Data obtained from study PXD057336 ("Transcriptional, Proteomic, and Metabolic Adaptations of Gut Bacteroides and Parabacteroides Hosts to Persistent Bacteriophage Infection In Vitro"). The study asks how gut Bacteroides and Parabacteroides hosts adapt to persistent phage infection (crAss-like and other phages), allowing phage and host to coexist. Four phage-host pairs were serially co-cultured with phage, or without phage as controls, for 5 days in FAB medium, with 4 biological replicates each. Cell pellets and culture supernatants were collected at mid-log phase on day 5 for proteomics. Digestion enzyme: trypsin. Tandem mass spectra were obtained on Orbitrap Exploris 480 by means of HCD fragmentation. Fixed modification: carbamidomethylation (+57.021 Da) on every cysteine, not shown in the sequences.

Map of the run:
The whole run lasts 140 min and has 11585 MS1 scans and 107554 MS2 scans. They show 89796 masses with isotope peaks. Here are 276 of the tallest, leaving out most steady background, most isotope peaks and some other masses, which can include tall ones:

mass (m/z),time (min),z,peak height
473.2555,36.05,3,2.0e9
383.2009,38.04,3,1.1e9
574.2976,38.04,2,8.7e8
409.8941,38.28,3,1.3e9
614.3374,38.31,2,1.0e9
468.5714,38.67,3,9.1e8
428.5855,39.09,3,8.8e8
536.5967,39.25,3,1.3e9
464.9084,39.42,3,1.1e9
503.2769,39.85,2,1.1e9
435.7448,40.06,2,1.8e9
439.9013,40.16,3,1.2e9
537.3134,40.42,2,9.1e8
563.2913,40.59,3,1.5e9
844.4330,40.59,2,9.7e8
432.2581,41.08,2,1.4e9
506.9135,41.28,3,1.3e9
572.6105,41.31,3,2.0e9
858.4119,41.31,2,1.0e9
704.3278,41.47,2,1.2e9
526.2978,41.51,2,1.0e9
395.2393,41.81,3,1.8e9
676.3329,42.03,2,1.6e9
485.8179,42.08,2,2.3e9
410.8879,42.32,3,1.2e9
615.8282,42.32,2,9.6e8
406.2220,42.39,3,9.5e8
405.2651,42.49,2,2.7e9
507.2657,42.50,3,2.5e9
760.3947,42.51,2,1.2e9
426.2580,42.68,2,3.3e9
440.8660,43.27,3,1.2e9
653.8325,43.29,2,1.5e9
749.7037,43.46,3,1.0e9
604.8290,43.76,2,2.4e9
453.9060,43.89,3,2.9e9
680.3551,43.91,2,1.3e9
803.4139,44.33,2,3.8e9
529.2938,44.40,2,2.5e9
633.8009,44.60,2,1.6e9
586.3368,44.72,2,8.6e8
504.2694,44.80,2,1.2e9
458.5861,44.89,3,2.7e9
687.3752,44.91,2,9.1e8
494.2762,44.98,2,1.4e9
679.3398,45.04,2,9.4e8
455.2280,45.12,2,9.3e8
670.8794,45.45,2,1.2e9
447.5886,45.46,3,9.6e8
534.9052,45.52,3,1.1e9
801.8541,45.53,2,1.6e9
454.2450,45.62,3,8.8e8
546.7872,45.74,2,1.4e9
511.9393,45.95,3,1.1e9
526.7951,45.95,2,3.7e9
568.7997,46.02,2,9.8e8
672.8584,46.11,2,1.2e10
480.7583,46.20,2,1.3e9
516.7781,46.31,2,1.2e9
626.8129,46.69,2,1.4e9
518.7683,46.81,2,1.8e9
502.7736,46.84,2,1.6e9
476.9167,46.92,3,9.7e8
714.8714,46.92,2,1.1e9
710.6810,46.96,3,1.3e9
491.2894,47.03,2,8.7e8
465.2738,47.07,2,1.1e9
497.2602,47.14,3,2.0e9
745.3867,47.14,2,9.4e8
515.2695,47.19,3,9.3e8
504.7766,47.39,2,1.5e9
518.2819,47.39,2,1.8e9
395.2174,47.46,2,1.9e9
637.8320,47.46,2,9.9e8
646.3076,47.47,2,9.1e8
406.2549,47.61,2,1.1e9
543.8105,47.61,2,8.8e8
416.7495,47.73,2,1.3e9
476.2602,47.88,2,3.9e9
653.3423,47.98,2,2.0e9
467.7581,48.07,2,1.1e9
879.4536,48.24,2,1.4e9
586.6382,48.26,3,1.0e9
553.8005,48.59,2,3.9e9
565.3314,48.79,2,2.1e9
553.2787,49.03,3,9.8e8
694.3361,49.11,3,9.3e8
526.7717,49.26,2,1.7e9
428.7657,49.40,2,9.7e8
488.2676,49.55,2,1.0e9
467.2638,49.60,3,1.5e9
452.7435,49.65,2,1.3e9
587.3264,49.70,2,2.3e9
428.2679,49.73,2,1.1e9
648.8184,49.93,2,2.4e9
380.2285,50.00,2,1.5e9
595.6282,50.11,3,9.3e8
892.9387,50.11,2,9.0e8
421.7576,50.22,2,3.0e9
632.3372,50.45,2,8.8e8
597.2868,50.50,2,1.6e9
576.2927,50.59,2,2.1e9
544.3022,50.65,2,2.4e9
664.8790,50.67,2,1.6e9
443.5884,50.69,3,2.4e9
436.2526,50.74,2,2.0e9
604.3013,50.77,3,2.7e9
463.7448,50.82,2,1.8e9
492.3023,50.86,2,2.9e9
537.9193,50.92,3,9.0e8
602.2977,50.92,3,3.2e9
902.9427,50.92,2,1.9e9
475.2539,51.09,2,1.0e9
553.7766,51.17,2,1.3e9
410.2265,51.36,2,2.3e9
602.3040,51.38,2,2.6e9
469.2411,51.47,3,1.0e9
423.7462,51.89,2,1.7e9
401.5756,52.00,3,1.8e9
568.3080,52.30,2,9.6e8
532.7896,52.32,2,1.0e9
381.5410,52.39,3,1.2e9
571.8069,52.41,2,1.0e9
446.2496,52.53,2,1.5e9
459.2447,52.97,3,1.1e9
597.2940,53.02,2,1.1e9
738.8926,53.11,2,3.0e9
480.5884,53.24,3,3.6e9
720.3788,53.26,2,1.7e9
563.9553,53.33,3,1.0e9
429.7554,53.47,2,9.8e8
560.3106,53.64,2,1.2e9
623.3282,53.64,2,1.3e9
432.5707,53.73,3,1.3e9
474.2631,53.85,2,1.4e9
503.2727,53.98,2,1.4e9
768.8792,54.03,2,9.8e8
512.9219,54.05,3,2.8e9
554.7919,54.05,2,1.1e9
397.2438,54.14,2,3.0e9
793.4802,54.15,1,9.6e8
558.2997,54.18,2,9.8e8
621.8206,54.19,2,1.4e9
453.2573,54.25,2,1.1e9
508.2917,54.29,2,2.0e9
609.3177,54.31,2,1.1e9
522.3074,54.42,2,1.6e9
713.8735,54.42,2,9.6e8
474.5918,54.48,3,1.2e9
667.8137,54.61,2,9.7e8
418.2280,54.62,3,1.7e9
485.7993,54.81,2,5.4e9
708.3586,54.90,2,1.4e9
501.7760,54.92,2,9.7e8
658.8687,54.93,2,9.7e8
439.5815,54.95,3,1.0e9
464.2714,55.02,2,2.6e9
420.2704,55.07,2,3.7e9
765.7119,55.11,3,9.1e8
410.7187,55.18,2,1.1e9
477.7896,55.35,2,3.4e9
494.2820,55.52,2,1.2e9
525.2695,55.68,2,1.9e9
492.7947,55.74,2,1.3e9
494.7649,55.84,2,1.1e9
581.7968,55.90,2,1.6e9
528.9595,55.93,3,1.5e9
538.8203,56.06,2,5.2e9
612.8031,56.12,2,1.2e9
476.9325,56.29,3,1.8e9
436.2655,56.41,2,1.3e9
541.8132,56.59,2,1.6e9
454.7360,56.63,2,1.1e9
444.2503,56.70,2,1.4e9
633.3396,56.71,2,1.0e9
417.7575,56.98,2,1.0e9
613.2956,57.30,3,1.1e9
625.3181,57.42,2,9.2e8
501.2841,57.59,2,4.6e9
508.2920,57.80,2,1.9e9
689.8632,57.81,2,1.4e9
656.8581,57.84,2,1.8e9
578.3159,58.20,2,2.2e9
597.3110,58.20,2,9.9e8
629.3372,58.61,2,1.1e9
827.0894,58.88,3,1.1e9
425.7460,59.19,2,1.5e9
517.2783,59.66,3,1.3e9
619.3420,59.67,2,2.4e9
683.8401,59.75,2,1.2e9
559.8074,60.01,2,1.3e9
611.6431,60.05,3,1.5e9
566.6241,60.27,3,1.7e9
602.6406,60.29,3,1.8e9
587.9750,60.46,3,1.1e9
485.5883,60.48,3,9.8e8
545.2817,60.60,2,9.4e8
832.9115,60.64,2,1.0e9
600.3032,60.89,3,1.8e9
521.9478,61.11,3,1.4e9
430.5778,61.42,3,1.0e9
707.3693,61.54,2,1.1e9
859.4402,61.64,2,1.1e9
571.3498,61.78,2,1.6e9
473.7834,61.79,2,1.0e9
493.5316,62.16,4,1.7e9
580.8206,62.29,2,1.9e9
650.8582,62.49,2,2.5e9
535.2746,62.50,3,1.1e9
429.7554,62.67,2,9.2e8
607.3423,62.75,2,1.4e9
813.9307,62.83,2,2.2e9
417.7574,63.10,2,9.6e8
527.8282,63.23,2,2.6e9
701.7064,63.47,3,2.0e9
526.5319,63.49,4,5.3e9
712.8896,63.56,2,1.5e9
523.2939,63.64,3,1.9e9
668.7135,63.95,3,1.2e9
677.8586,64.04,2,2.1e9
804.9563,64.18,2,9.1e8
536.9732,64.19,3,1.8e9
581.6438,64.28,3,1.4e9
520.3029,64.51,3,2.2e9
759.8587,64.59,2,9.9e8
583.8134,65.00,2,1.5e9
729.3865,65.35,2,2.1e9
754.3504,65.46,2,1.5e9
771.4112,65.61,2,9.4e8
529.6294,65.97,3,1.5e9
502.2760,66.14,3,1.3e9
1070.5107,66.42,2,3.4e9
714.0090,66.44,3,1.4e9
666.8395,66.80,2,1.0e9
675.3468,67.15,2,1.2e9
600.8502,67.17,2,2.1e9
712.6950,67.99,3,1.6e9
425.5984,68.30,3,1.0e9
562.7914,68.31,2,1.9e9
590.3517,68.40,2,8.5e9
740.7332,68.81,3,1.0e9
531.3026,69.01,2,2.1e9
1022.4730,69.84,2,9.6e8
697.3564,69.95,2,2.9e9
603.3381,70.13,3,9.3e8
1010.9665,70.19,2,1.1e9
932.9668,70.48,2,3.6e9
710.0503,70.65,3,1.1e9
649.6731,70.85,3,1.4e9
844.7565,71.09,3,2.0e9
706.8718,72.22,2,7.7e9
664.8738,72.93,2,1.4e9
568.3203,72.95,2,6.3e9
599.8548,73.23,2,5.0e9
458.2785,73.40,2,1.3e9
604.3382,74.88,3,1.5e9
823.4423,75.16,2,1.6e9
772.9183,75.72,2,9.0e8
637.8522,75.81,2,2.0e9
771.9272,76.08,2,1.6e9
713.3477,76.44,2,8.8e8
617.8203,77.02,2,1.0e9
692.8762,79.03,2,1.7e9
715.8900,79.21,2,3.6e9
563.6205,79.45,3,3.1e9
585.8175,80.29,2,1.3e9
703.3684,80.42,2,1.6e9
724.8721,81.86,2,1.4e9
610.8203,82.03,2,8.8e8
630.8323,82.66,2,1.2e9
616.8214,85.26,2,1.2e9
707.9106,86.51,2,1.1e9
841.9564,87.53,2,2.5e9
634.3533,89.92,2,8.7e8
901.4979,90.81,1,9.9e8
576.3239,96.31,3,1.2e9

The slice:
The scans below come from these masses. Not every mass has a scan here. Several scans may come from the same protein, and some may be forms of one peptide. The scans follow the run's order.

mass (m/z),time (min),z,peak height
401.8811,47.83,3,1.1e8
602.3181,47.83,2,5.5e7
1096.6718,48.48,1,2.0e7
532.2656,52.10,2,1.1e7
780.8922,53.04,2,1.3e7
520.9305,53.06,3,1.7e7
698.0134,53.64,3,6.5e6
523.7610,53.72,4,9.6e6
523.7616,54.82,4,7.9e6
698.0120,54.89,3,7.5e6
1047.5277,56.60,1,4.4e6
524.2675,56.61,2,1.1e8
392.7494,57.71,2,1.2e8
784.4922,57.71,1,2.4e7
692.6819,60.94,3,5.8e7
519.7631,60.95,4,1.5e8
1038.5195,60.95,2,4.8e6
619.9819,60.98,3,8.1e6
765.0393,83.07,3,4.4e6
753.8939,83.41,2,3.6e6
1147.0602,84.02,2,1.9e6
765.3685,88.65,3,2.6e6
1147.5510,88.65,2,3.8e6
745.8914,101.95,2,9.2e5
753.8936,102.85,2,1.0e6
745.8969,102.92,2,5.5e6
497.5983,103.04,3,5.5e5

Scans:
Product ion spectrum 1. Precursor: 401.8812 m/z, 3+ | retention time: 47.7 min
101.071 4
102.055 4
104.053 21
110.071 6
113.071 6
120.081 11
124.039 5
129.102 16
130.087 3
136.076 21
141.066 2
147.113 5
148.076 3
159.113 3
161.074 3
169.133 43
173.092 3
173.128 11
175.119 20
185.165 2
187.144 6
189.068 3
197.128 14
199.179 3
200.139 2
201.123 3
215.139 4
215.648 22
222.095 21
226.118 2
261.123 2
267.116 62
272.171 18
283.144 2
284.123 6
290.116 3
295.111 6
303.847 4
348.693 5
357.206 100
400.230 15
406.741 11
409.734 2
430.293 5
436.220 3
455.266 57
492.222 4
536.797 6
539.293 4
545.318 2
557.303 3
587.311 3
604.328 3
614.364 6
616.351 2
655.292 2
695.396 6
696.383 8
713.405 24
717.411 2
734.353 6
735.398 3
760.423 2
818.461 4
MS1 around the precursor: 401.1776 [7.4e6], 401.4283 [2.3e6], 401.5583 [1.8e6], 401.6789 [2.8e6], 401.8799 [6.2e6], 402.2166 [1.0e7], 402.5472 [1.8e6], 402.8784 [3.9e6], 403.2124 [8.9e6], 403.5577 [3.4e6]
Peptide matches:
1. MYPVPADVRR: confident, 99%
Ions assigned:
mz,ion
357.206,y6++
267.116,a2
455.266,y8++
169.133,int(PV-CO)
713.405,y6
215.648,y3++
136.076,imm. Y
104.053,imm. M
175.119,y1
197.128,int(PV)
406.741,y7++
696.383,y6-NH3
295.111,b2
695.396,y6-H2O
284.123,int(PAD)
536.797,y9++
348.693,y6-NH3++
430.293,y3
303.847,y8+++
539.293,int(PADVR)
616.351,y5
545.318,y4
261.123,int(YP)

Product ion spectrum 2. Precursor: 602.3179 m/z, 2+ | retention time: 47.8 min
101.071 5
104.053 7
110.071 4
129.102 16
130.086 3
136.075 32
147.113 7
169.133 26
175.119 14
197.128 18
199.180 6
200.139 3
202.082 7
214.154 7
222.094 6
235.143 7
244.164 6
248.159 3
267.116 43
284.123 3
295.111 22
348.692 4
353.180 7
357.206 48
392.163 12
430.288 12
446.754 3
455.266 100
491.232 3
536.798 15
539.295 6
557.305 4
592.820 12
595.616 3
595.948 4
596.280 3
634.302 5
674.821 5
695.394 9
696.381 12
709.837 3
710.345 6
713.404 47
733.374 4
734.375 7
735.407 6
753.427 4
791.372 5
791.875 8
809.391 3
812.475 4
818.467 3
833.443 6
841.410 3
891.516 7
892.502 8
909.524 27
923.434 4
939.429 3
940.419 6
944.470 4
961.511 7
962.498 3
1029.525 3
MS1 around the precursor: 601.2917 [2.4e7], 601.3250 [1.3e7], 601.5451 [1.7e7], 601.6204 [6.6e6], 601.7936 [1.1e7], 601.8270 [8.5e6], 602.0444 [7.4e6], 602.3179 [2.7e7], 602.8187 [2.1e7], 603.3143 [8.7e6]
Same neutral mass as scan 1, in a different charge state and at about the same time. Recurring here: that scan's b2, y1, y3, y6, y6++, y8++ and y9++.
Peptide matches:
1. MYPVPADVRR: confident, 99%
Ions assigned:
mz,ion
455.266,y8++
357.206,y6++
713.404,y6
267.116,a2
136.075,imm. Y
909.524,y8
169.133,int(PV-CO)
295.111,b2
197.128,int(PV)
536.798,y9++
175.119,y1
392.163,b3
696.381,y6-NH3
430.288,y3
695.394,y6-H2O
892.502,y8-NH3
104.053,imm. M
891.516,y8-H2O
539.295,int(PADVR)
812.475,y7
348.692,y6-NH3++
446.754,y8-NH3++
491.232,b4
1029.525,b9
284.123,int(PAD)

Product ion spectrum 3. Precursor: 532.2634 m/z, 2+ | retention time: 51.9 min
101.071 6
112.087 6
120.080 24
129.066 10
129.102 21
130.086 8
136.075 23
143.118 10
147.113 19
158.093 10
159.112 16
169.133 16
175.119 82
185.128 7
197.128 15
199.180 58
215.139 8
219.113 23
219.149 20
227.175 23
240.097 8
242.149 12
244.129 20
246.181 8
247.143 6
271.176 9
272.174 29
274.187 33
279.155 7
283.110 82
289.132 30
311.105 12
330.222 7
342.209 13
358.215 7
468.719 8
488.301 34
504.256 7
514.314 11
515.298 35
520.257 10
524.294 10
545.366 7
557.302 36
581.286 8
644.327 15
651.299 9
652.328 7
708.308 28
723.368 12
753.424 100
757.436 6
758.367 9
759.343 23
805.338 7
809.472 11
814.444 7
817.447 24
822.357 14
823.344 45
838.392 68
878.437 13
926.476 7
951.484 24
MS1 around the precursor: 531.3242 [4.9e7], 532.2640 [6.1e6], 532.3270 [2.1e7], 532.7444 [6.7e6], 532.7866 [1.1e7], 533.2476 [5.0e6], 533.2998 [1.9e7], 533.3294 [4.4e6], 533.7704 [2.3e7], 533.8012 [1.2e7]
Peptide matches:
1. M[Oxidation]YPVPADVR: confident, 98%
Ions assigned:
mz,ion
753.424,y7
175.119,y1
283.110,a2
557.302,y5
274.187,y2
136.075,imm. Y
311.105,b2
158.093,y1-NH3
279.155,y5++
112.087,imm. R-NH3

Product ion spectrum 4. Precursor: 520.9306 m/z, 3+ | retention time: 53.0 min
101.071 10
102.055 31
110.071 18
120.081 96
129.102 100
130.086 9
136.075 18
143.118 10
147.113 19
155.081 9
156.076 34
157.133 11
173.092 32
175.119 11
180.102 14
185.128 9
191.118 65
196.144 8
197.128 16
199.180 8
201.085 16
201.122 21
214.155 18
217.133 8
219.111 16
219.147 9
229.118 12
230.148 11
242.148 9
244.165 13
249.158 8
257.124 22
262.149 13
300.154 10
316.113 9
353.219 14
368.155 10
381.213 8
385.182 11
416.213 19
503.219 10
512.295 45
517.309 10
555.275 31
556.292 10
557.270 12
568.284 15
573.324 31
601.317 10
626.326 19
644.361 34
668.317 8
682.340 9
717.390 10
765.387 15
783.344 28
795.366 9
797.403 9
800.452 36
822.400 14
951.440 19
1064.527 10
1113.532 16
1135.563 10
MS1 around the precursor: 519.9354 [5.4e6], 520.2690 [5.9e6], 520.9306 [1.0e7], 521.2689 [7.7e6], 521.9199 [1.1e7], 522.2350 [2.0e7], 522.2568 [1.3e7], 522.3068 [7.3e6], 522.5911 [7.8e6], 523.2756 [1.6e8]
Peptide matches:
1. AFTKPFNEAGIQTH: fairly confident, 85%
Ions assigned:
mz,ion
120.081,imm. F
191.118,a2
156.076,y1
102.055,imm. E
257.124,y2
626.326,y6
110.071,imm. H
1113.532,y10
219.111,b2
557.270,y10++
385.182,y3
101.071,imm. Q
368.155,y3-NH3
242.148,int(AGI)

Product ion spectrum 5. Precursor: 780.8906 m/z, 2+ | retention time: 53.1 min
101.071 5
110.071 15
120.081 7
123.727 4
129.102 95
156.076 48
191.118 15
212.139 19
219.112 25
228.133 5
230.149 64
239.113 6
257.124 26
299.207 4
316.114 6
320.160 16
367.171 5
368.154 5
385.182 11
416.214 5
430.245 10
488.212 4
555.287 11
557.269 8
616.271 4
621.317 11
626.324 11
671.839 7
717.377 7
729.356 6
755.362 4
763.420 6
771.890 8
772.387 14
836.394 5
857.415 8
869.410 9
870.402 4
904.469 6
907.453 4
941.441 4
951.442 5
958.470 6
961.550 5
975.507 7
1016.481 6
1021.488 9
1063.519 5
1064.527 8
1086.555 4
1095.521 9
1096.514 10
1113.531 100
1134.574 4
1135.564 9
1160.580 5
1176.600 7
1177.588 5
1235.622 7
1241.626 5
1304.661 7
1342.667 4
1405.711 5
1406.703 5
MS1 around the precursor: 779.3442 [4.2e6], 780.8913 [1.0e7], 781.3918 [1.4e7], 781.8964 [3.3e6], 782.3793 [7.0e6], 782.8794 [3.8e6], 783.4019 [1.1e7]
Same neutral mass as scan 4, in a different charge state and at about the same time. Shared peaks include that scan's b2, y1, y2, y3, y6, y10 and y10++.
Peptide matches:
1. AFTKPFNEAGIQTH: confident, 99%
Ions assigned:
mz,ion
1113.531,y10
230.149,int(TK)
156.076,y1
257.124,y2
219.112,b2
212.139,int(TK-H2O)
320.160,b3
110.071,imm. H
191.118,a2
772.387,p-NH3++
555.287,y5
626.324,y6
385.182,y3
621.317,y11++
430.245,b4-H2O
1095.521,y10-H2O
869.410,y8
771.890,p-H2O++
557.269,y10++
671.839,y12++
1176.600,b11
120.081,imm. F
1304.661,b12
1016.481,y9
239.113,y2-H2O
368.154,y3-NH3
1241.626,y11
1406.703,b13 M+1
1405.711,b13
101.071,imm. Q
367.171,y3-H2O
1063.519,b10
488.212,int(PFNE)
1342.667,y12
616.271,int(PFNEAG)
755.362,y7

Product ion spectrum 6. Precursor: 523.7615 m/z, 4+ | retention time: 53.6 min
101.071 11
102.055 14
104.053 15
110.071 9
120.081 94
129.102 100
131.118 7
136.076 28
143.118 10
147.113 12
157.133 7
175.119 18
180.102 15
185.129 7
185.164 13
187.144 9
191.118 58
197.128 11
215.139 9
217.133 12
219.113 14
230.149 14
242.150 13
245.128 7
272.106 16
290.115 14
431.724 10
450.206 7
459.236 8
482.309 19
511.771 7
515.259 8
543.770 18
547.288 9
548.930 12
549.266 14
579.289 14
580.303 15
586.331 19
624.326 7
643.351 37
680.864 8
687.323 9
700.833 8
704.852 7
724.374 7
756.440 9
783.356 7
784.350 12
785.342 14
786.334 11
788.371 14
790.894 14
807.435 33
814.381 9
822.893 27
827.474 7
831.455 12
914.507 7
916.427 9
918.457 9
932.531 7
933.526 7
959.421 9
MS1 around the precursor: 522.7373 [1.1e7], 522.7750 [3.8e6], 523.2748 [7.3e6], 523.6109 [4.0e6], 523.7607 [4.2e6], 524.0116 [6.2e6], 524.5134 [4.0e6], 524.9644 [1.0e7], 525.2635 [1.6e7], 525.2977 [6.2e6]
Against scan 4, this peptide measures about 531.25 Da heavier. The peaks in common include scan 4's b2. Moved by the same mass, divided by the ion's charge: that scan's y1 to 687.323 (y5 here), y2 to 788.371 (y6 here), y3 to 916.427 (y7 here), y10++ to 822.893 (y14++ here).
Peptide matches:
1. AFTKPFNEAGIQTHM[Oxidation]LDR: confident, 99%
Ions assigned:
mz,ion
120.081,imm. F
191.118,a2
822.893,y14++
543.770,y9++
175.119,y1
104.053,imm. M
579.289,y10++
219.113,b2
102.055,imm. E
790.894,y14-CH4SO++
549.266,y14+++ M+1
788.371,y6
242.150,int(AGI)
548.930,y14+++
101.071,imm. Q
916.427,y7
547.288,y10-CH4SO++
687.323,y5
814.381,y14-NH3++
110.071,imm. H
700.833,y12++
515.259,y8++
724.374,y6-CH4SO
511.771,y9-CH4SO++
450.206,y7-NH3++
Apparently also in the isolation window: MSALGPGGLSR [z=2] - b3 290.115, y6 586.331, y7 643.351, y8 756.440, y9 827.474, y10 914.507

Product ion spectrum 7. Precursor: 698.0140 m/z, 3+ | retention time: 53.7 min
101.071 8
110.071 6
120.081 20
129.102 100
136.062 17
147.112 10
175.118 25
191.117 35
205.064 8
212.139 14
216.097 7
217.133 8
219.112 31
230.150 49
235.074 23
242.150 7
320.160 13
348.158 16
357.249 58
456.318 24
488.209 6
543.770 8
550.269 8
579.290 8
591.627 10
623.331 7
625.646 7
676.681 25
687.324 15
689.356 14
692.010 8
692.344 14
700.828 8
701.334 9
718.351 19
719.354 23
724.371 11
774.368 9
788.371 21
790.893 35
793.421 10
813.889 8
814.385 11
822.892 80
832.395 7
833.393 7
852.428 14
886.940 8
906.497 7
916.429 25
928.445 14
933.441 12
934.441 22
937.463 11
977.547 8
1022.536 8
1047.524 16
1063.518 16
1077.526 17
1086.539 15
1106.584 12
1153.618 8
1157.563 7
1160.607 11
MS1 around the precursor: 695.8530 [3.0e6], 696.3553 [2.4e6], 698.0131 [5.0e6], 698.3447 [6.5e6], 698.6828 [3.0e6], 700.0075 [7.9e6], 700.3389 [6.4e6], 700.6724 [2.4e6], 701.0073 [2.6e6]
The same neutral mass as scan 6, in a different charge state and at about the same time. The peaks in common include that scan's y1, y5, y6, y7, y9++, y10++, y12++ and y14++.
Peptide matches:
1. AFTKPFNEAGIQTHM[Oxidation]LDR: confident, 99%
Ions assigned:
mz,ion
822.892,y14++
790.893,y14-CH4SO++
191.117,a2
219.112,b2
676.681,p-CH4SO+++
916.429,y7
175.118,y1
788.371,y6
120.081,imm. F
1063.518,b10
1086.539,y9
687.324,y5
692.344,p-NH3+++
852.428,y7-CH4SO
320.160,b3
937.463,y16++
814.385,y14-NH3++
724.371,y6-CH4SO
591.627,y15+++
774.368,y13++
701.334,y12++ M+1
1022.536,y9-CH4SO
886.940,y15++
692.010,p-H2O+++
700.828,y12++
101.071,imm. Q
813.889,y14-H2O++
550.269,y4
579.290,y10++
543.770,y9++
242.150,int(AGI)
1157.563,y10
110.071,imm. H

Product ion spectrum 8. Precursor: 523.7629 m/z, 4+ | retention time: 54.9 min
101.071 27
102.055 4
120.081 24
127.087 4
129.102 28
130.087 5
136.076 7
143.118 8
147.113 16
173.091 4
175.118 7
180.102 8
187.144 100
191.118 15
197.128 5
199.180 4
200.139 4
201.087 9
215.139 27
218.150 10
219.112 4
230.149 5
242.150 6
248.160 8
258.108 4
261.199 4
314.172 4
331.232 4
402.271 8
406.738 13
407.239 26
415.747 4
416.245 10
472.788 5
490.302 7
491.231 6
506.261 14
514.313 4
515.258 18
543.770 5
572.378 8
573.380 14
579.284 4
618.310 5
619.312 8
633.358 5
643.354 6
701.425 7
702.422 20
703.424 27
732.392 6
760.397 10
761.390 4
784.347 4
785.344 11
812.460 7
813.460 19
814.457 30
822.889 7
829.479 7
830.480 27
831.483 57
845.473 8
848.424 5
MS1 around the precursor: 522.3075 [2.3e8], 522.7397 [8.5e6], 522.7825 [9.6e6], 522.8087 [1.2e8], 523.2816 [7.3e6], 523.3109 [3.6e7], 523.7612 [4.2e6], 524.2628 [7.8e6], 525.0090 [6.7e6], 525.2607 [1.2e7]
The same neutral mass as scan 7, in a different charge state. Shared peaks include scan 7's b2, y1, y9++, y10++ and y14++.
Peptide matches:
1. AFTKPFNEAGIQTHM[Oxidation]LDR: fairly confident, 90%
Ions assigned:
mz,ion
101.071,imm. Q
120.081,imm. F
515.258,y8++
191.118,a2
822.889,y14++
175.118,y1
543.770,y9++
219.112,b2
102.055,imm. E
579.284,y10++
Apparently also in the isolation window: TLQEGIALAK [z=2] - y1 147.113, b2 215.139, y2 218.150, y3 331.232, y4 402.271, y6 572.378, y8 829.479

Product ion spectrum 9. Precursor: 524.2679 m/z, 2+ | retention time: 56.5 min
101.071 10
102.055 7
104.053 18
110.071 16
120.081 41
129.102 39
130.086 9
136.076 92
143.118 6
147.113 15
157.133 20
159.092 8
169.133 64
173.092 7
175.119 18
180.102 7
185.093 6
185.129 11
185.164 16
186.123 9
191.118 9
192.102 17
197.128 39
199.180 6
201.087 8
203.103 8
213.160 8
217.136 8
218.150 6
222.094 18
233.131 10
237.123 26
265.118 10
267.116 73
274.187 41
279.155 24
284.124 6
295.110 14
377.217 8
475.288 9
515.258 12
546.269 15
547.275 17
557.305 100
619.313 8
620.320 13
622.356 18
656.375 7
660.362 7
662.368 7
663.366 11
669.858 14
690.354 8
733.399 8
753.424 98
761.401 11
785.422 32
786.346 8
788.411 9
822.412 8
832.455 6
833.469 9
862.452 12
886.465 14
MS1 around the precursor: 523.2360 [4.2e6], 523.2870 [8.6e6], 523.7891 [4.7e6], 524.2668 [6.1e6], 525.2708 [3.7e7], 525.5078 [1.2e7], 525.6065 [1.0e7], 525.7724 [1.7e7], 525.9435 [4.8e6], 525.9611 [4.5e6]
Relative to scan 3, this peptide measures about 15.99 Da lighter. Shared peaks include that scan's y1, y2, y5, y5++ and y7. Moved by the same mass: that scan's b2 to 295.110.
Peptide matches:
1. MYPVPADVR: confident, 99%
Ions assigned:
mz,ion
557.305,y5
753.424,y7
136.076,imm. Y
267.116,a2
169.133,int(PV-CO)
274.187,y2
197.128,int(PV)
279.155,y5++
175.119,y1
104.053,imm. M
295.110,b2
515.258,p-H2O++
377.217,y7++
656.375,y6
284.124,int(PAD)

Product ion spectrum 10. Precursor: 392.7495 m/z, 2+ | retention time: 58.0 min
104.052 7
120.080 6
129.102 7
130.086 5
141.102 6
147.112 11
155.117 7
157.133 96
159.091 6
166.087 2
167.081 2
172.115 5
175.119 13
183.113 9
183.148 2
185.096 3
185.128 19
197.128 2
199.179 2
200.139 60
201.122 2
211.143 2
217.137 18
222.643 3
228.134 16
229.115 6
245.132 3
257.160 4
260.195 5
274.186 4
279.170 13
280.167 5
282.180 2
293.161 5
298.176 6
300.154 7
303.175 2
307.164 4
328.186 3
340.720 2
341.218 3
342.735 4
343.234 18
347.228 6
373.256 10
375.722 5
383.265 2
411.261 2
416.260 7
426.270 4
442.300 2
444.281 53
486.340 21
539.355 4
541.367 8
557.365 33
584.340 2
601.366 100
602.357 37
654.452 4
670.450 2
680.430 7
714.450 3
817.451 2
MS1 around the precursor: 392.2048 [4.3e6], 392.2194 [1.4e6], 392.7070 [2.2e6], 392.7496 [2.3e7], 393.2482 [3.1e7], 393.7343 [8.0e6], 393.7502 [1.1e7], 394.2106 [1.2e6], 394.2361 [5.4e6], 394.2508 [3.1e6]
Peptide matches:
1. NIIPSIK: confident, 99%
Ions assigned:
mz,ion
200.139,a2
444.281,y4
557.365,y5
228.134,b2
147.112,y1
129.102,y1-H2O
298.176,int(IPS)
347.228,y3
280.167,int(IPS-H2O)
260.195,y2
130.086,y1-NH3
426.270,y4-H2O
539.355,y5-H2O
341.218,b3
222.643,y4++
670.450,y6
411.261,int(IIPS)

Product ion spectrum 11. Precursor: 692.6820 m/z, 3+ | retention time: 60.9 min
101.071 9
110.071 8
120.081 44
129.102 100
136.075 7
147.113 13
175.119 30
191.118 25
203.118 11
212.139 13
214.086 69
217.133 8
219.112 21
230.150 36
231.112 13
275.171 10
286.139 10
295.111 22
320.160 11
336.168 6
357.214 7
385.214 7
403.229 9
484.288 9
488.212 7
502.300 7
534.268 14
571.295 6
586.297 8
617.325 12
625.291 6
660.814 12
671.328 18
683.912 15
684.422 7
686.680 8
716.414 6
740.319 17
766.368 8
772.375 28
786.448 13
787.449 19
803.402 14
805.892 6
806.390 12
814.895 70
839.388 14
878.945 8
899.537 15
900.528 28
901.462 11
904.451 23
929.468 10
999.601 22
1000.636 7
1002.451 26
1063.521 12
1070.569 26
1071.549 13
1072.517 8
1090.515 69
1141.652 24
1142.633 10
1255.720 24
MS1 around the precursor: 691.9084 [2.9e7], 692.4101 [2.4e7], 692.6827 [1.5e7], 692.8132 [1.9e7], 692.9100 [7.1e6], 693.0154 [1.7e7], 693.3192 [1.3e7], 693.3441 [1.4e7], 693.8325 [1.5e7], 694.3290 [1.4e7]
Relative to scan 6, the neutral mass is about 15.99 Da lighter. Shared peaks include scan 6's b2 and y1. Shifted by that mass, divided by the ion's charge: scan 6's y5 to 671.328, y6 to 772.375, y10++ to 571.295, y14++ to 814.895.
Peptide matches:
1. AFTKPFNEAGIQTHMLDR: confident, 99%
Ions assigned:
mz,ion
814.895,y14++
120.081,imm. F
175.119,y1
772.375,y6
191.118,a2
219.112,b2
671.328,y5
534.268,y4
806.390,y14-H2O++ M+1
1063.521,b10
320.160,b3
929.468,y16++
101.071,imm. Q
403.229,y3
586.297,y15+++
110.071,imm. H
686.680,p-H2O+++
878.945,y15++
766.368,y13++
488.212,int(PFNE)
571.295,y10++
805.892,y14-H2O++
336.168,y5++
Apparently also in the isolation window: FM[Oxidation]GETWDQVQK [z=2] - y1 147.113, y2 275.171, b2 295.111, y4 502.300, y5 617.325, y6 803.402, y7 904.451, y9 1090.515

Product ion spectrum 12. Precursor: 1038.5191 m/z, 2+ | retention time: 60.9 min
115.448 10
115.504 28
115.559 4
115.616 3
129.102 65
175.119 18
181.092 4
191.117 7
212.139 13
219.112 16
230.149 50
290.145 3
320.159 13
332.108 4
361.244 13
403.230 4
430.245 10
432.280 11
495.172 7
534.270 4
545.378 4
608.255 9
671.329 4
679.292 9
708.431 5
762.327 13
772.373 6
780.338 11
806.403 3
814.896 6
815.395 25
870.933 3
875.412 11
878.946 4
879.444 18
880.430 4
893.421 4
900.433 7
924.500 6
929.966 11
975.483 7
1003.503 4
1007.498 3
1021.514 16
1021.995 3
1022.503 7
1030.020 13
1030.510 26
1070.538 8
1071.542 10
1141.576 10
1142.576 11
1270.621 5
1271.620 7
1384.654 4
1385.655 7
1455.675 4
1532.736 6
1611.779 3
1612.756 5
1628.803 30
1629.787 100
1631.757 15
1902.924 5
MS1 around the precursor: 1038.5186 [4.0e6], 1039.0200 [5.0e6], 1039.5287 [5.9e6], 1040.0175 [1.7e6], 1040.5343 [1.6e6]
Same neutral mass as scan 11, in a different charge state and at about the same time. Shared peaks include that scan's b3, y1, y3, y4, y5, y6, y14++ and y15++.
Peptide matches:
1. AFTKPFNEAGIQTHMLDR: confident, 99%
Ions assigned:
mz,ion
175.119,y1
219.112,b2
320.159,b3
1142.576,y10 M+1
1141.576,y10
1071.542,y9 M+1
430.245,b4-H2O
1070.538,y9
900.433,y7
191.117,a2
1271.620,y11 M+1
814.896,y14++
772.373,y6
1270.621,y11
1384.654,y12
671.329,y5
534.270,y4
878.946,y15++
403.230,y3
290.145,y2

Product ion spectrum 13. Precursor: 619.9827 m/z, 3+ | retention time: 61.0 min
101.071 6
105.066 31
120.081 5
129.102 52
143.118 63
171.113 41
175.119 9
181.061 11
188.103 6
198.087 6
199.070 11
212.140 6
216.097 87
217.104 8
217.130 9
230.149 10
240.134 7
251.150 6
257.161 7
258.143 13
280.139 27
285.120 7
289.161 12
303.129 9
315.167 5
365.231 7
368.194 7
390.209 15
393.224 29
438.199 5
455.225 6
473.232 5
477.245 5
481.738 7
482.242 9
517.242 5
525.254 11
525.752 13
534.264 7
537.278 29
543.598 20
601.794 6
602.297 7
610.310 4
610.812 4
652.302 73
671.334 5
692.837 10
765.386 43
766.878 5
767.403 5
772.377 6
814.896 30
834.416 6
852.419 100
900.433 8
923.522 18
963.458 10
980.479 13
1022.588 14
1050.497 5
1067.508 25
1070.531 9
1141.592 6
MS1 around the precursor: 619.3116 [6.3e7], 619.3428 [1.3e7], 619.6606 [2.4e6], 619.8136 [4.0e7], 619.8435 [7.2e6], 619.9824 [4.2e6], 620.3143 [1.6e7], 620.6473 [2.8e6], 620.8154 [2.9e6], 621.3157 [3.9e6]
Compared with scan 12, this peptide measures about 218.10 Da lighter. The two peak together, so the shorter may have broken off the longer in the ion source. The peaks in common include that scan's y1, y4, y5, y6, y7, y9, y10 and y14++.
Peptide matches:
1. TKPFNEAGIQTHMLDR: fairly confident, 90%
Ions assigned:
mz,ion
814.896,y14++
543.598,y14+++
230.149,b2
692.837,y12++
175.119,y1
1070.531,y9
900.433,y7
534.264,y4
101.071,imm. Q
772.377,y6
1141.592,y10
212.140,b2-H2O
671.334,y5
517.242,y4-NH3
120.081,imm. F

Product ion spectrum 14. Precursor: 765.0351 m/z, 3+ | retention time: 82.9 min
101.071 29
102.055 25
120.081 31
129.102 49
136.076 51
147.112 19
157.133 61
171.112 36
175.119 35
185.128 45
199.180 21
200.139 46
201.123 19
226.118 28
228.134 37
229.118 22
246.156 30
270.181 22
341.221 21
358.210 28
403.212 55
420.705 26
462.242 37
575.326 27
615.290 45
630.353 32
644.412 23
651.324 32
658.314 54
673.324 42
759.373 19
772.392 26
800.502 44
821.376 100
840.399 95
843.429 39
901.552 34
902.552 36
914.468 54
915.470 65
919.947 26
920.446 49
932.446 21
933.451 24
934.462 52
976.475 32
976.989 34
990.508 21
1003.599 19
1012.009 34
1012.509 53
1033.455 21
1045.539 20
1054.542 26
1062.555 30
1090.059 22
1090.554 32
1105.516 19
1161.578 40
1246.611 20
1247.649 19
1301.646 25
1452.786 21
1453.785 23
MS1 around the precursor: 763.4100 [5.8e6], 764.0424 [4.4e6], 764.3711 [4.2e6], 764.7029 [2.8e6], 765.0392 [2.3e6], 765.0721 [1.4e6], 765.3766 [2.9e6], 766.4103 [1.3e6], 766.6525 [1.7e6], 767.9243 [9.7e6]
Peptide matches:
1. VETNGGAFEQVNLLYGENPNK: fairly confident, 90%
Ions assigned:
mz,ion
821.376,y7
658.314,y6
934.462,y8
136.076,imm. Y
129.102,y1-H2O
1161.578,y10
120.081,imm. F
101.071,imm. Q
358.210,y3
102.055,imm. E
229.118,b2
1033.455,b10
201.123,a2
147.112,y1
Apparently also in the isolation window: VDSYGSMVPINNVAAVNTPDAR [z=3] - y1 175.119, y2 246.156, y6 673.324, y7 772.392, y8 843.429, y9 914.468

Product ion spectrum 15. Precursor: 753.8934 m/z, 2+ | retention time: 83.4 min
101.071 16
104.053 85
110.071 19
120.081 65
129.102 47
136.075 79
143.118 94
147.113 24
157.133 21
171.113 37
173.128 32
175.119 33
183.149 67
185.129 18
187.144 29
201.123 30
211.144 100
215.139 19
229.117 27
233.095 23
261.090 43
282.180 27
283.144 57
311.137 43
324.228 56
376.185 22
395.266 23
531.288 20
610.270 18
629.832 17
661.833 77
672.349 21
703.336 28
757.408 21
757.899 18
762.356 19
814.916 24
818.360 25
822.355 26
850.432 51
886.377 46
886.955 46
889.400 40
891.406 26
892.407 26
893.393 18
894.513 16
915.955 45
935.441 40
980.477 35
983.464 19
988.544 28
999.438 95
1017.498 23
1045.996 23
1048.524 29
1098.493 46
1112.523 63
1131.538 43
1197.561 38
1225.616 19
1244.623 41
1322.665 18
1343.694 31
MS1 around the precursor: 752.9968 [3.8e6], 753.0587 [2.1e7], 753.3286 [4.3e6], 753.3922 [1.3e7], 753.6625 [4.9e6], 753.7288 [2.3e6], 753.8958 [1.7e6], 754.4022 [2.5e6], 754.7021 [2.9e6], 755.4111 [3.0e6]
Peptide matches:
1. IAPLIIEM[Oxidation]GCFAR: confident, 98%
Ions assigned:
mz,ion
999.438,y8
104.053,imm. M
661.833,y11++
120.081,imm. F
1112.523,y9
324.228,int(PLI)
935.441,y8-CH4SO
175.119,y1
1048.524,y9-CH4SO
282.180,b3
822.355,y7-CH4SO
395.266,b4
157.133,a2
1225.616,y10
1322.665,y11
610.270,y5
185.129,b2
629.832,y11-CH4SO++
Apparently also in the isolation window: GIMEMADGIVINKADGDNLER [z=3] - b2 171.113, y4 531.288, y6 703.336, y7 818.360, y8 889.400, y9 1017.498, y10 1131.538, y11 1244.623, y12 1343.694

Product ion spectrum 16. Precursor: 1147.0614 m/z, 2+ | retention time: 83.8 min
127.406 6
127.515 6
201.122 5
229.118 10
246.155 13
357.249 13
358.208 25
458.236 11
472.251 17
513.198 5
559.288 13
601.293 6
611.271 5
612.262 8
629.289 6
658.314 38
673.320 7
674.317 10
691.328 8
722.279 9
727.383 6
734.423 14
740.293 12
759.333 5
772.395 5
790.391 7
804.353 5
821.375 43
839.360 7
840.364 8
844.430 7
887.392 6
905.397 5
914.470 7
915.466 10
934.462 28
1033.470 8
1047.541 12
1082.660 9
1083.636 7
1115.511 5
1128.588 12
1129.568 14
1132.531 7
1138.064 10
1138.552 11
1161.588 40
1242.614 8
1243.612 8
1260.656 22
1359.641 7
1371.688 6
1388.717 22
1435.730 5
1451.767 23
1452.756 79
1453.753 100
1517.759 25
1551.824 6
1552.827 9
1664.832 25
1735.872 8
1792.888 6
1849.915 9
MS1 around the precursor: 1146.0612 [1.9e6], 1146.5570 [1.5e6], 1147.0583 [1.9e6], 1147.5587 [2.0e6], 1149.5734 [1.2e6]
The same neutral mass as scan 14, in a different charge state. Shared peaks include that scan's b2, y3, y6, y7, y8 and y10.
Peptide matches:
1. VETNGGAFEQVNLLYGENPNK: confident, 99%
Ions assigned:
mz,ion
821.375,y7
1161.588,y10
658.314,y6
934.462,y8
358.208,y3
1517.759,y13
1664.832,y14
1260.656,y11
1388.717,y12
472.251,y4
1047.541,y9
1138.552,p-NH3++
229.118,b2
1849.915,y17
612.262,b7-NH3
1735.872,y15
1132.531,b11
1359.641,b13
629.289,b7
601.293,y5
1792.888,y16
887.392,b9-H2O
1371.688,y12-NH3
905.397,b9
804.353,y7-NH3
201.122,a2
759.333,b8-NH3
Apparently also in the isolation window: VDSYGSMVPINNVAAVNTPDAR [z=2] - y2 246.155, y4 458.236, b7 740.293, y7 772.395, b8 839.360, y9 914.470, y14 1451.767

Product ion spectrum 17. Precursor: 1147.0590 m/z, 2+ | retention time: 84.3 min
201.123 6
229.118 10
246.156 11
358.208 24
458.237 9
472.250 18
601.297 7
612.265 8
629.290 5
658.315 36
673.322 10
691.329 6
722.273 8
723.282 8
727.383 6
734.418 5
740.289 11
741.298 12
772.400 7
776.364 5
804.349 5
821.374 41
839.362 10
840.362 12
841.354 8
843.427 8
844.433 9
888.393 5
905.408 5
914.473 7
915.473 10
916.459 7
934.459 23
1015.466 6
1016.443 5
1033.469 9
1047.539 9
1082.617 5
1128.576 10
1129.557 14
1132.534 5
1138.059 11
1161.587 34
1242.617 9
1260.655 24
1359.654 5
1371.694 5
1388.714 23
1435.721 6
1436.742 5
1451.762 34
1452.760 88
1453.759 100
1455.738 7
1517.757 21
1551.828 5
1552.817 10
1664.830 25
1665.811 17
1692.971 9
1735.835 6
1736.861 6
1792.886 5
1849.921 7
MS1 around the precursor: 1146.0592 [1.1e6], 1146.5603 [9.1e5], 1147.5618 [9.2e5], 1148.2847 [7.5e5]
Same precursor as scan 16. Shared peaks include that scan's y10, y11, y12, y13, y14, y15, y16 and y17.
Peptide matches:
1. VETNGGAFEQVNLLYGENPNK: confident, 99%
Ions assigned:
mz,ion
821.374,y7
658.315,y6
1161.587,y10
1664.830,y14
1260.655,y11
358.208,y3
934.459,y8
1388.714,y12
1517.757,y13
472.250,y4
1138.059,p-H2O++
229.118,b2
1047.539,y9
1033.469,b10
612.265,b7-NH3
601.297,y5
916.459,y8-H2O
1849.921,y17
1735.835,y15
201.123,a2
1359.654,b13
905.408,b9
776.364,b8
1132.534,b11
804.349,y7-NH3
629.290,b7
1016.443,b10-NH3
1792.886,y16
1371.694,y12-NH3
Apparently also in the isolation window: VDSYGSMVPINNVAAVNTPDAR [z=2] - y2 246.156, y4 458.237, y6 673.322, b7 740.289, b8 839.362, y8 843.427, y9 914.473, y14 1451.762

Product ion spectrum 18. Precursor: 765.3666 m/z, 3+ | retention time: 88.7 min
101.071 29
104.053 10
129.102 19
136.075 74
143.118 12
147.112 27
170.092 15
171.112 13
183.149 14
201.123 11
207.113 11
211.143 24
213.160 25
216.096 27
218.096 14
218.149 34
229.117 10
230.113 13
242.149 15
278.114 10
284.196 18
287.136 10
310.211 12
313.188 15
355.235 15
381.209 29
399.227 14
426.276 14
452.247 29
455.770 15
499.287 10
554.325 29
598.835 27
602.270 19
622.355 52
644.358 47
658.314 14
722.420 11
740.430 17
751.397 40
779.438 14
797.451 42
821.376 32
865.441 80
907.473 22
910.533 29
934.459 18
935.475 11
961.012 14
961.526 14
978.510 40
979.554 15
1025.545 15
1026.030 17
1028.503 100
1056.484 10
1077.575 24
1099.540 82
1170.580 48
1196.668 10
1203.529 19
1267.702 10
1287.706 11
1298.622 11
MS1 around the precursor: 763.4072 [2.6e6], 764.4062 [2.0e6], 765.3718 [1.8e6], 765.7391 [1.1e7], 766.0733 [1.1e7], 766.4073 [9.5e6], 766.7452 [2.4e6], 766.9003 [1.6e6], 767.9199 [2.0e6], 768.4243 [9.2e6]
Relative to scan 16, the neutral mass is about 0.97 Da heavier. Shared peaks include that scan's b2, y6, y7 and y8.
Peptide matches:
1. VETN[Deamidated]GGAFEQVNLLYGENPNK: tentative, 55%
2. VETNGGAFEQVN[Deamidated]LLYGENPNK: doubtful, 10%
Ions assigned, taking the likeliest candidate:
mz,ion
136.075,imm. Y
821.376,y7
101.071,imm. Q
147.112,y1
129.102,y1-H2O
934.459,y8
658.314,y6
201.123,a2
229.117,b2

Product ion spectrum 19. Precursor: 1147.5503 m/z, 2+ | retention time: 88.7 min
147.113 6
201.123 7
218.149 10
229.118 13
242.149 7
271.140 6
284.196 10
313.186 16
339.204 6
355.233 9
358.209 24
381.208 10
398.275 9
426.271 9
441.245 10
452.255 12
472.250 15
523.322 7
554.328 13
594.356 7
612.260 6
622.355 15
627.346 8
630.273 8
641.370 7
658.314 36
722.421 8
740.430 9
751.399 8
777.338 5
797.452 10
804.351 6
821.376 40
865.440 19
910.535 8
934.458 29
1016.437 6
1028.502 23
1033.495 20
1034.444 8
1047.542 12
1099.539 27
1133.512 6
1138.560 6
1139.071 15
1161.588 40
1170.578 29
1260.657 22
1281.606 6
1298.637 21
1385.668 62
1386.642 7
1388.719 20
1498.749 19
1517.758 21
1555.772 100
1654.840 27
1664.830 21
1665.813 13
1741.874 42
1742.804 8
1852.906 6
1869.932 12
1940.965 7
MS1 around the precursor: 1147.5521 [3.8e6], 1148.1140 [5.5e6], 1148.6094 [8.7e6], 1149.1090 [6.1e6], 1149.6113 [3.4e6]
Relative to scan 16, this peptide measures about 0.98 Da heavier. Recurring here: scan 16's y7, y8, y9, y10, y11, y12, y13 and y14. Moved by the same mass: scan 16's b7 to 630.273, b11 to 1133.512.
Peptide matches:
1. VETN[Deamidated]GGAFEQVNLLYGENPNK: fairly confident, 95%
Ions assigned:
mz,ion
1161.588,y10
821.376,y7
658.314,y6
934.458,y8
358.209,y3
1260.657,y11
1517.758,y13
1664.830,y14
1388.719,y12
1033.495,y19++
472.250,y4
229.118,b2
1047.542,y9
630.273,b7
1034.444,b10
201.123,a2
804.351,y7-NH3
612.260,b7-H2O
1133.512,b11
1016.437,b10-H2O
147.113,y1
777.338,b8

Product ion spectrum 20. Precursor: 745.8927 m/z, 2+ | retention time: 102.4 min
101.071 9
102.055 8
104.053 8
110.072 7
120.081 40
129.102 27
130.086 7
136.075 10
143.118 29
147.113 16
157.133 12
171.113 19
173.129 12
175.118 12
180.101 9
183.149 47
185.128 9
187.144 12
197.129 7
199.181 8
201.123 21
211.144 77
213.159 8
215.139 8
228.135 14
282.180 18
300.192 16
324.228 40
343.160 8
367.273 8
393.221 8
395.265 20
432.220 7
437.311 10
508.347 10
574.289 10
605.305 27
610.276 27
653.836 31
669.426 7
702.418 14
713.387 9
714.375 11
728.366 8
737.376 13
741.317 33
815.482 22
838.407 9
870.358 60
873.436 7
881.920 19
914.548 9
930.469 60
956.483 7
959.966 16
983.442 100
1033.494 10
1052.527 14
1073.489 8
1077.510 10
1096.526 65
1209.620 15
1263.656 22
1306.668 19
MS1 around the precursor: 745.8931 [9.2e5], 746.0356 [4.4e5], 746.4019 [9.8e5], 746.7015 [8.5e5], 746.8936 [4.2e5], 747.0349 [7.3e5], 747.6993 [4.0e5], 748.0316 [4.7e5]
Relative to scan 15, the neutral mass is about 16.00 Da lighter. Recurring here: scan 15's b2, b3, b4, y1 and y5. Shifted by that mass, divided by the ion's charge: scan 15's y8 to 983.442, y9 to 1096.526, y10 to 1209.620, y11 to 1306.668, y11++ to 653.836.
Peptide matches:
1. IAPLIIEMGCFAR: confident, 99%
Ions assigned:
mz,ion
983.442,y8
211.144,int(PL)
1096.526,y9
870.358,y7
183.149,int(PL-CO)
324.228,int(PLI)
120.081,imm. F
741.317,y6
653.836,y11++
605.305,y10++
610.276,y5
395.265,b4
1306.668,y11
282.180,b3
1209.620,y10
737.376,p-NH3++
157.133,a2
175.118,y1
508.347,b5
437.311,int(PLII)
185.128,b2
393.221,y3
102.055,imm. E
104.053,imm. M

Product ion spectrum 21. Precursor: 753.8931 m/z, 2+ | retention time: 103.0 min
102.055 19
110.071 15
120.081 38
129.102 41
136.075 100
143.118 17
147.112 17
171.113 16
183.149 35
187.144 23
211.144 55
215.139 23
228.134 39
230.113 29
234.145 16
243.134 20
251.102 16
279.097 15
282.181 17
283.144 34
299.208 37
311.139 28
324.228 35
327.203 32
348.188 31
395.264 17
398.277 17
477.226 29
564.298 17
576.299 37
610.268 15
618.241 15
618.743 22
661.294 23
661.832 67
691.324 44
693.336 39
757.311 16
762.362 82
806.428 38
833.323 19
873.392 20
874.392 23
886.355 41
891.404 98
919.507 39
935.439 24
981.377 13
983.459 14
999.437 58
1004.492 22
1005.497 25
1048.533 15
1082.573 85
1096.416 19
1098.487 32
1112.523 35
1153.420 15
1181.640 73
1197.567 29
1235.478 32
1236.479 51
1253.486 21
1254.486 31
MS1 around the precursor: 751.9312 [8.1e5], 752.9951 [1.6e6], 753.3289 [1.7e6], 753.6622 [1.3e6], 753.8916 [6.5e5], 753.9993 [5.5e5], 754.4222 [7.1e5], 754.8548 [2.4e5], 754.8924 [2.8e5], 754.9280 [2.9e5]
Same precursor as scan 15, but 20 min later. Shared peaks include scan 15's b3, b4, y8, y9 and y11++.
Peptide matches:
1. IAPLIIEM[Oxidation]GCFAR: fairly confident, 85%
Ions assigned:
mz,ion
661.832,y11++
999.437,y8
886.355,y7
120.081,imm. F
1112.523,y9
935.439,y8-CH4SO
102.055,imm. E
282.181,b3
395.264,b4
757.311,y6
Apparently also in the isolation window: YDTMHGQFDGTIEADVENSK [z=3] - y1 147.112, y2 234.145, b2 279.097, y3 348.188, y4 477.226, y5 576.299, y6 691.324, y7 762.362, b7 833.323, y8 891.404, y9 1004.492, b11 1253.486

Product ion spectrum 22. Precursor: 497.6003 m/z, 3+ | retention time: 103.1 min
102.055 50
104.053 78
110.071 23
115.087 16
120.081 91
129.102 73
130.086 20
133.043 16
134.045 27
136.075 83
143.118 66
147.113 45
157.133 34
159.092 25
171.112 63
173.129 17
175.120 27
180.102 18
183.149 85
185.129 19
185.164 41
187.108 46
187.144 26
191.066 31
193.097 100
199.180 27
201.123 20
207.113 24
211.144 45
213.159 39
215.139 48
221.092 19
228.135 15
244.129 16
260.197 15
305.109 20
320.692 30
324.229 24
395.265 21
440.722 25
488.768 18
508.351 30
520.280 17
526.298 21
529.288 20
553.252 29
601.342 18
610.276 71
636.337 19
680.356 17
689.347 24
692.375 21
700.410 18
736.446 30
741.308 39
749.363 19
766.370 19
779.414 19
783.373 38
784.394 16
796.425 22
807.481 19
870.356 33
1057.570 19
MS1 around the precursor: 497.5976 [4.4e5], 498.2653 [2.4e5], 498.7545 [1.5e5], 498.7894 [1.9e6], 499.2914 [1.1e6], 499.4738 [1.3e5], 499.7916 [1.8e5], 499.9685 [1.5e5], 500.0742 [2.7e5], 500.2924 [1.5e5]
The same neutral mass as scan 20, at another charge. Recurring here: that scan's b2, b4, b5, y1, y5, y6 and y7.
Peptide matches:
1. IAPLIIEMGCFAR: confident, 99%
Ions assigned:
mz,ion
120.081,imm. F
104.053,imm. M
610.276,y5
102.055,imm. E
741.308,y6
157.133,a2
870.356,y7
508.351,b5
553.252,y4
175.120,y1
324.229,int(PLI)
689.347,y12++
395.265,b4
185.129,b2
680.356,y12-H2O++
133.043,imm. C(cam)

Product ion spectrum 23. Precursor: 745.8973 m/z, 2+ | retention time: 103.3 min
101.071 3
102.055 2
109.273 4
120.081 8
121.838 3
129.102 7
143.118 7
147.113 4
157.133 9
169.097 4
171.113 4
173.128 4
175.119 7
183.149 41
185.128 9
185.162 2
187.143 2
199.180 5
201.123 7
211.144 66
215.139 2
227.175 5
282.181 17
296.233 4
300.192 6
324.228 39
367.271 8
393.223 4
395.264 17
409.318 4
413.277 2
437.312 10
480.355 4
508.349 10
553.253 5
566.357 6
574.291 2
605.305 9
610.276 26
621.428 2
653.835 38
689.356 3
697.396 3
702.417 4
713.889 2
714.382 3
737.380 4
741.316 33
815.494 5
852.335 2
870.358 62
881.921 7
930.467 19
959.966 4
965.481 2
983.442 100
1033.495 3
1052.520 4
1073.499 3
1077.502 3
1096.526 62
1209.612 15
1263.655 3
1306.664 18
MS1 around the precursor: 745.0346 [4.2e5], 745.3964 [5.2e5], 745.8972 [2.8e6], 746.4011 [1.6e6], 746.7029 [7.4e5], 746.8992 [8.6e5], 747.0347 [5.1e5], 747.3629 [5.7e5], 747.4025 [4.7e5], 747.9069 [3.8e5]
Same neutral mass as scan 22, in a different charge state and at about the same time. Recurring here: scan 22's b4, b5, y1, y4, y5, y6, y7 and y12++.
Peptide matches:
1. IAPLIIEMGCFAR: confident, 99%
Ions assigned:
mz,ion
983.442,y8
211.144,int(PL)
1096.526,y9
870.358,y7
183.149,int(PL-CO)
324.228,int(PLI)
653.835,y11++
741.316,y6
610.276,y5
1306.664,y11
282.181,b3
395.264,b4
1209.612,y10
437.312,int(PLII)
508.349,b5
157.133,a2
185.128,b2
605.305,y10++
367.271,a4
120.081,imm. F
175.119,y1
566.357,int(PLIIE)
199.180,int(LI-CO)
227.175,int(LI)
553.253,y4
169.097,int(AP)
480.355,a5
737.380,p-NH3++
393.223,y3
697.396,int(PLIIEM)
689.356,y12++
621.428,b6
102.055,imm. E

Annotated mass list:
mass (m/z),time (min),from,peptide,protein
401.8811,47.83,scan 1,MYPVPADVRR,Biotin/lipoyl-binding protein (A0A414LKQ7)
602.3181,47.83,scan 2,MYPVPADVRR,Biotin/lipoyl-binding protein (A0A414LKQ7)
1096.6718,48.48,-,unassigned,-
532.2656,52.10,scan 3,M[Oxidation]YPVPADVR,Biotin/lipoyl-binding protein (A0A414LKQ7)
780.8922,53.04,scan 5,AFTKPFNEAGIQTH,Biotin/lipoyl-binding protein (A0A414LKQ7)
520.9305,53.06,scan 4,AFTKPFNEAGIQTH,Biotin/lipoyl-binding protein (A0A414LKQ7)
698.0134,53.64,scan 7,AFTKPFNEAGIQTHM[Oxidation]LDR,Biotin/lipoyl-binding protein (A0A414LKQ7)
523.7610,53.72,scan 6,AFTKPFNEAGIQTHM[Oxidation]LDR,Biotin/lipoyl-binding protein (A0A414LKQ7)
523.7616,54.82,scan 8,AFTKPFNEAGIQTHM[Oxidation]LDR,Biotin/lipoyl-binding protein (A0A414LKQ7)
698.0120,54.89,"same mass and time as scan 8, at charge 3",AFTKPFNEAGIQTHM[Oxidation]LDR,Biotin/lipoyl-binding protein (A0A414LKQ7)
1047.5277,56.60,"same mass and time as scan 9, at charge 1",MYPVPADVR,Biotin/lipoyl-binding protein (A0A414LKQ7)
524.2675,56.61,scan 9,MYPVPADVR,Biotin/lipoyl-binding protein (A0A414LKQ7)
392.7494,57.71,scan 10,NIIPSIK,Biotin/lipoyl-binding protein (A0A414LKQ7)
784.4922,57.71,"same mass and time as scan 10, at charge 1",NIIPSIK,Biotin/lipoyl-binding protein (A0A414LKQ7)
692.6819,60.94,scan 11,AFTKPFNEAGIQTHMLDR,Biotin/lipoyl-binding protein (A0A414LKQ7)
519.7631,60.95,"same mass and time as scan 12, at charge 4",AFTKPFNEAGIQTHMLDR,Biotin/lipoyl-binding protein (A0A414LKQ7)
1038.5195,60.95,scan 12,AFTKPFNEAGIQTHMLDR,Biotin/lipoyl-binding protein (A0A414LKQ7)
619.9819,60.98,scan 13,TKPFNEAGIQTHMLDR,Biotin/lipoyl-binding protein (A0A414LKQ7)
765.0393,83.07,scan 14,VETNGGAFEQVNLLYGENPNK,Biotin/lipoyl-binding protein (A0A414LKQ7)
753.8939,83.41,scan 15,IAPLIIEM[Oxidation]GCFAR,Biotin/lipoyl-binding protein (A0A414LKQ7)
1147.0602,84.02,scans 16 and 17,VETNGGAFEQVNLLYGENPNK,Biotin/lipoyl-binding protein (A0A414LKQ7)
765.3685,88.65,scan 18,VETN[Deamidated]GGAFEQVNLLYGENPNK (uncertain),"Biotin/lipoyl-binding protein (A0A414LKQ7), if the peptide is right"
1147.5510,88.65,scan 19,VETN[Deamidated]GGAFEQVNLLYGENPNK,Biotin/lipoyl-binding protein (A0A414LKQ7)
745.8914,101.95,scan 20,IAPLIIEMGCFAR,Biotin/lipoyl-binding protein (A0A414LKQ7)
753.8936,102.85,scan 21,IAPLIIEM[Oxidation]GCFAR,Biotin/lipoyl-binding protein (A0A414LKQ7)
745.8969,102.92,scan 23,IAPLIIEMGCFAR,Biotin/lipoyl-binding protein (A0A414LKQ7)
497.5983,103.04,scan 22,IAPLIIEMGCFAR,Biotin/lipoyl-binding protein (A0A414LKQ7)

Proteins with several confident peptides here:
- Scans 1, 2, 3, 4, 5, 6, 7, 8, 9, 10, 11, 12, 13, 14, 15, 16, 17, 19, 20, 21, 22 and 23: 8 peptides of Biotin/lipoyl-binding protein (DW712_00480, A0A414LKQ7, Bacteroides intestinalis). These scans cover residues 31-64, 68-85, 92-101 and 126-132 of its 591 residues. Scan 18 may belong here too.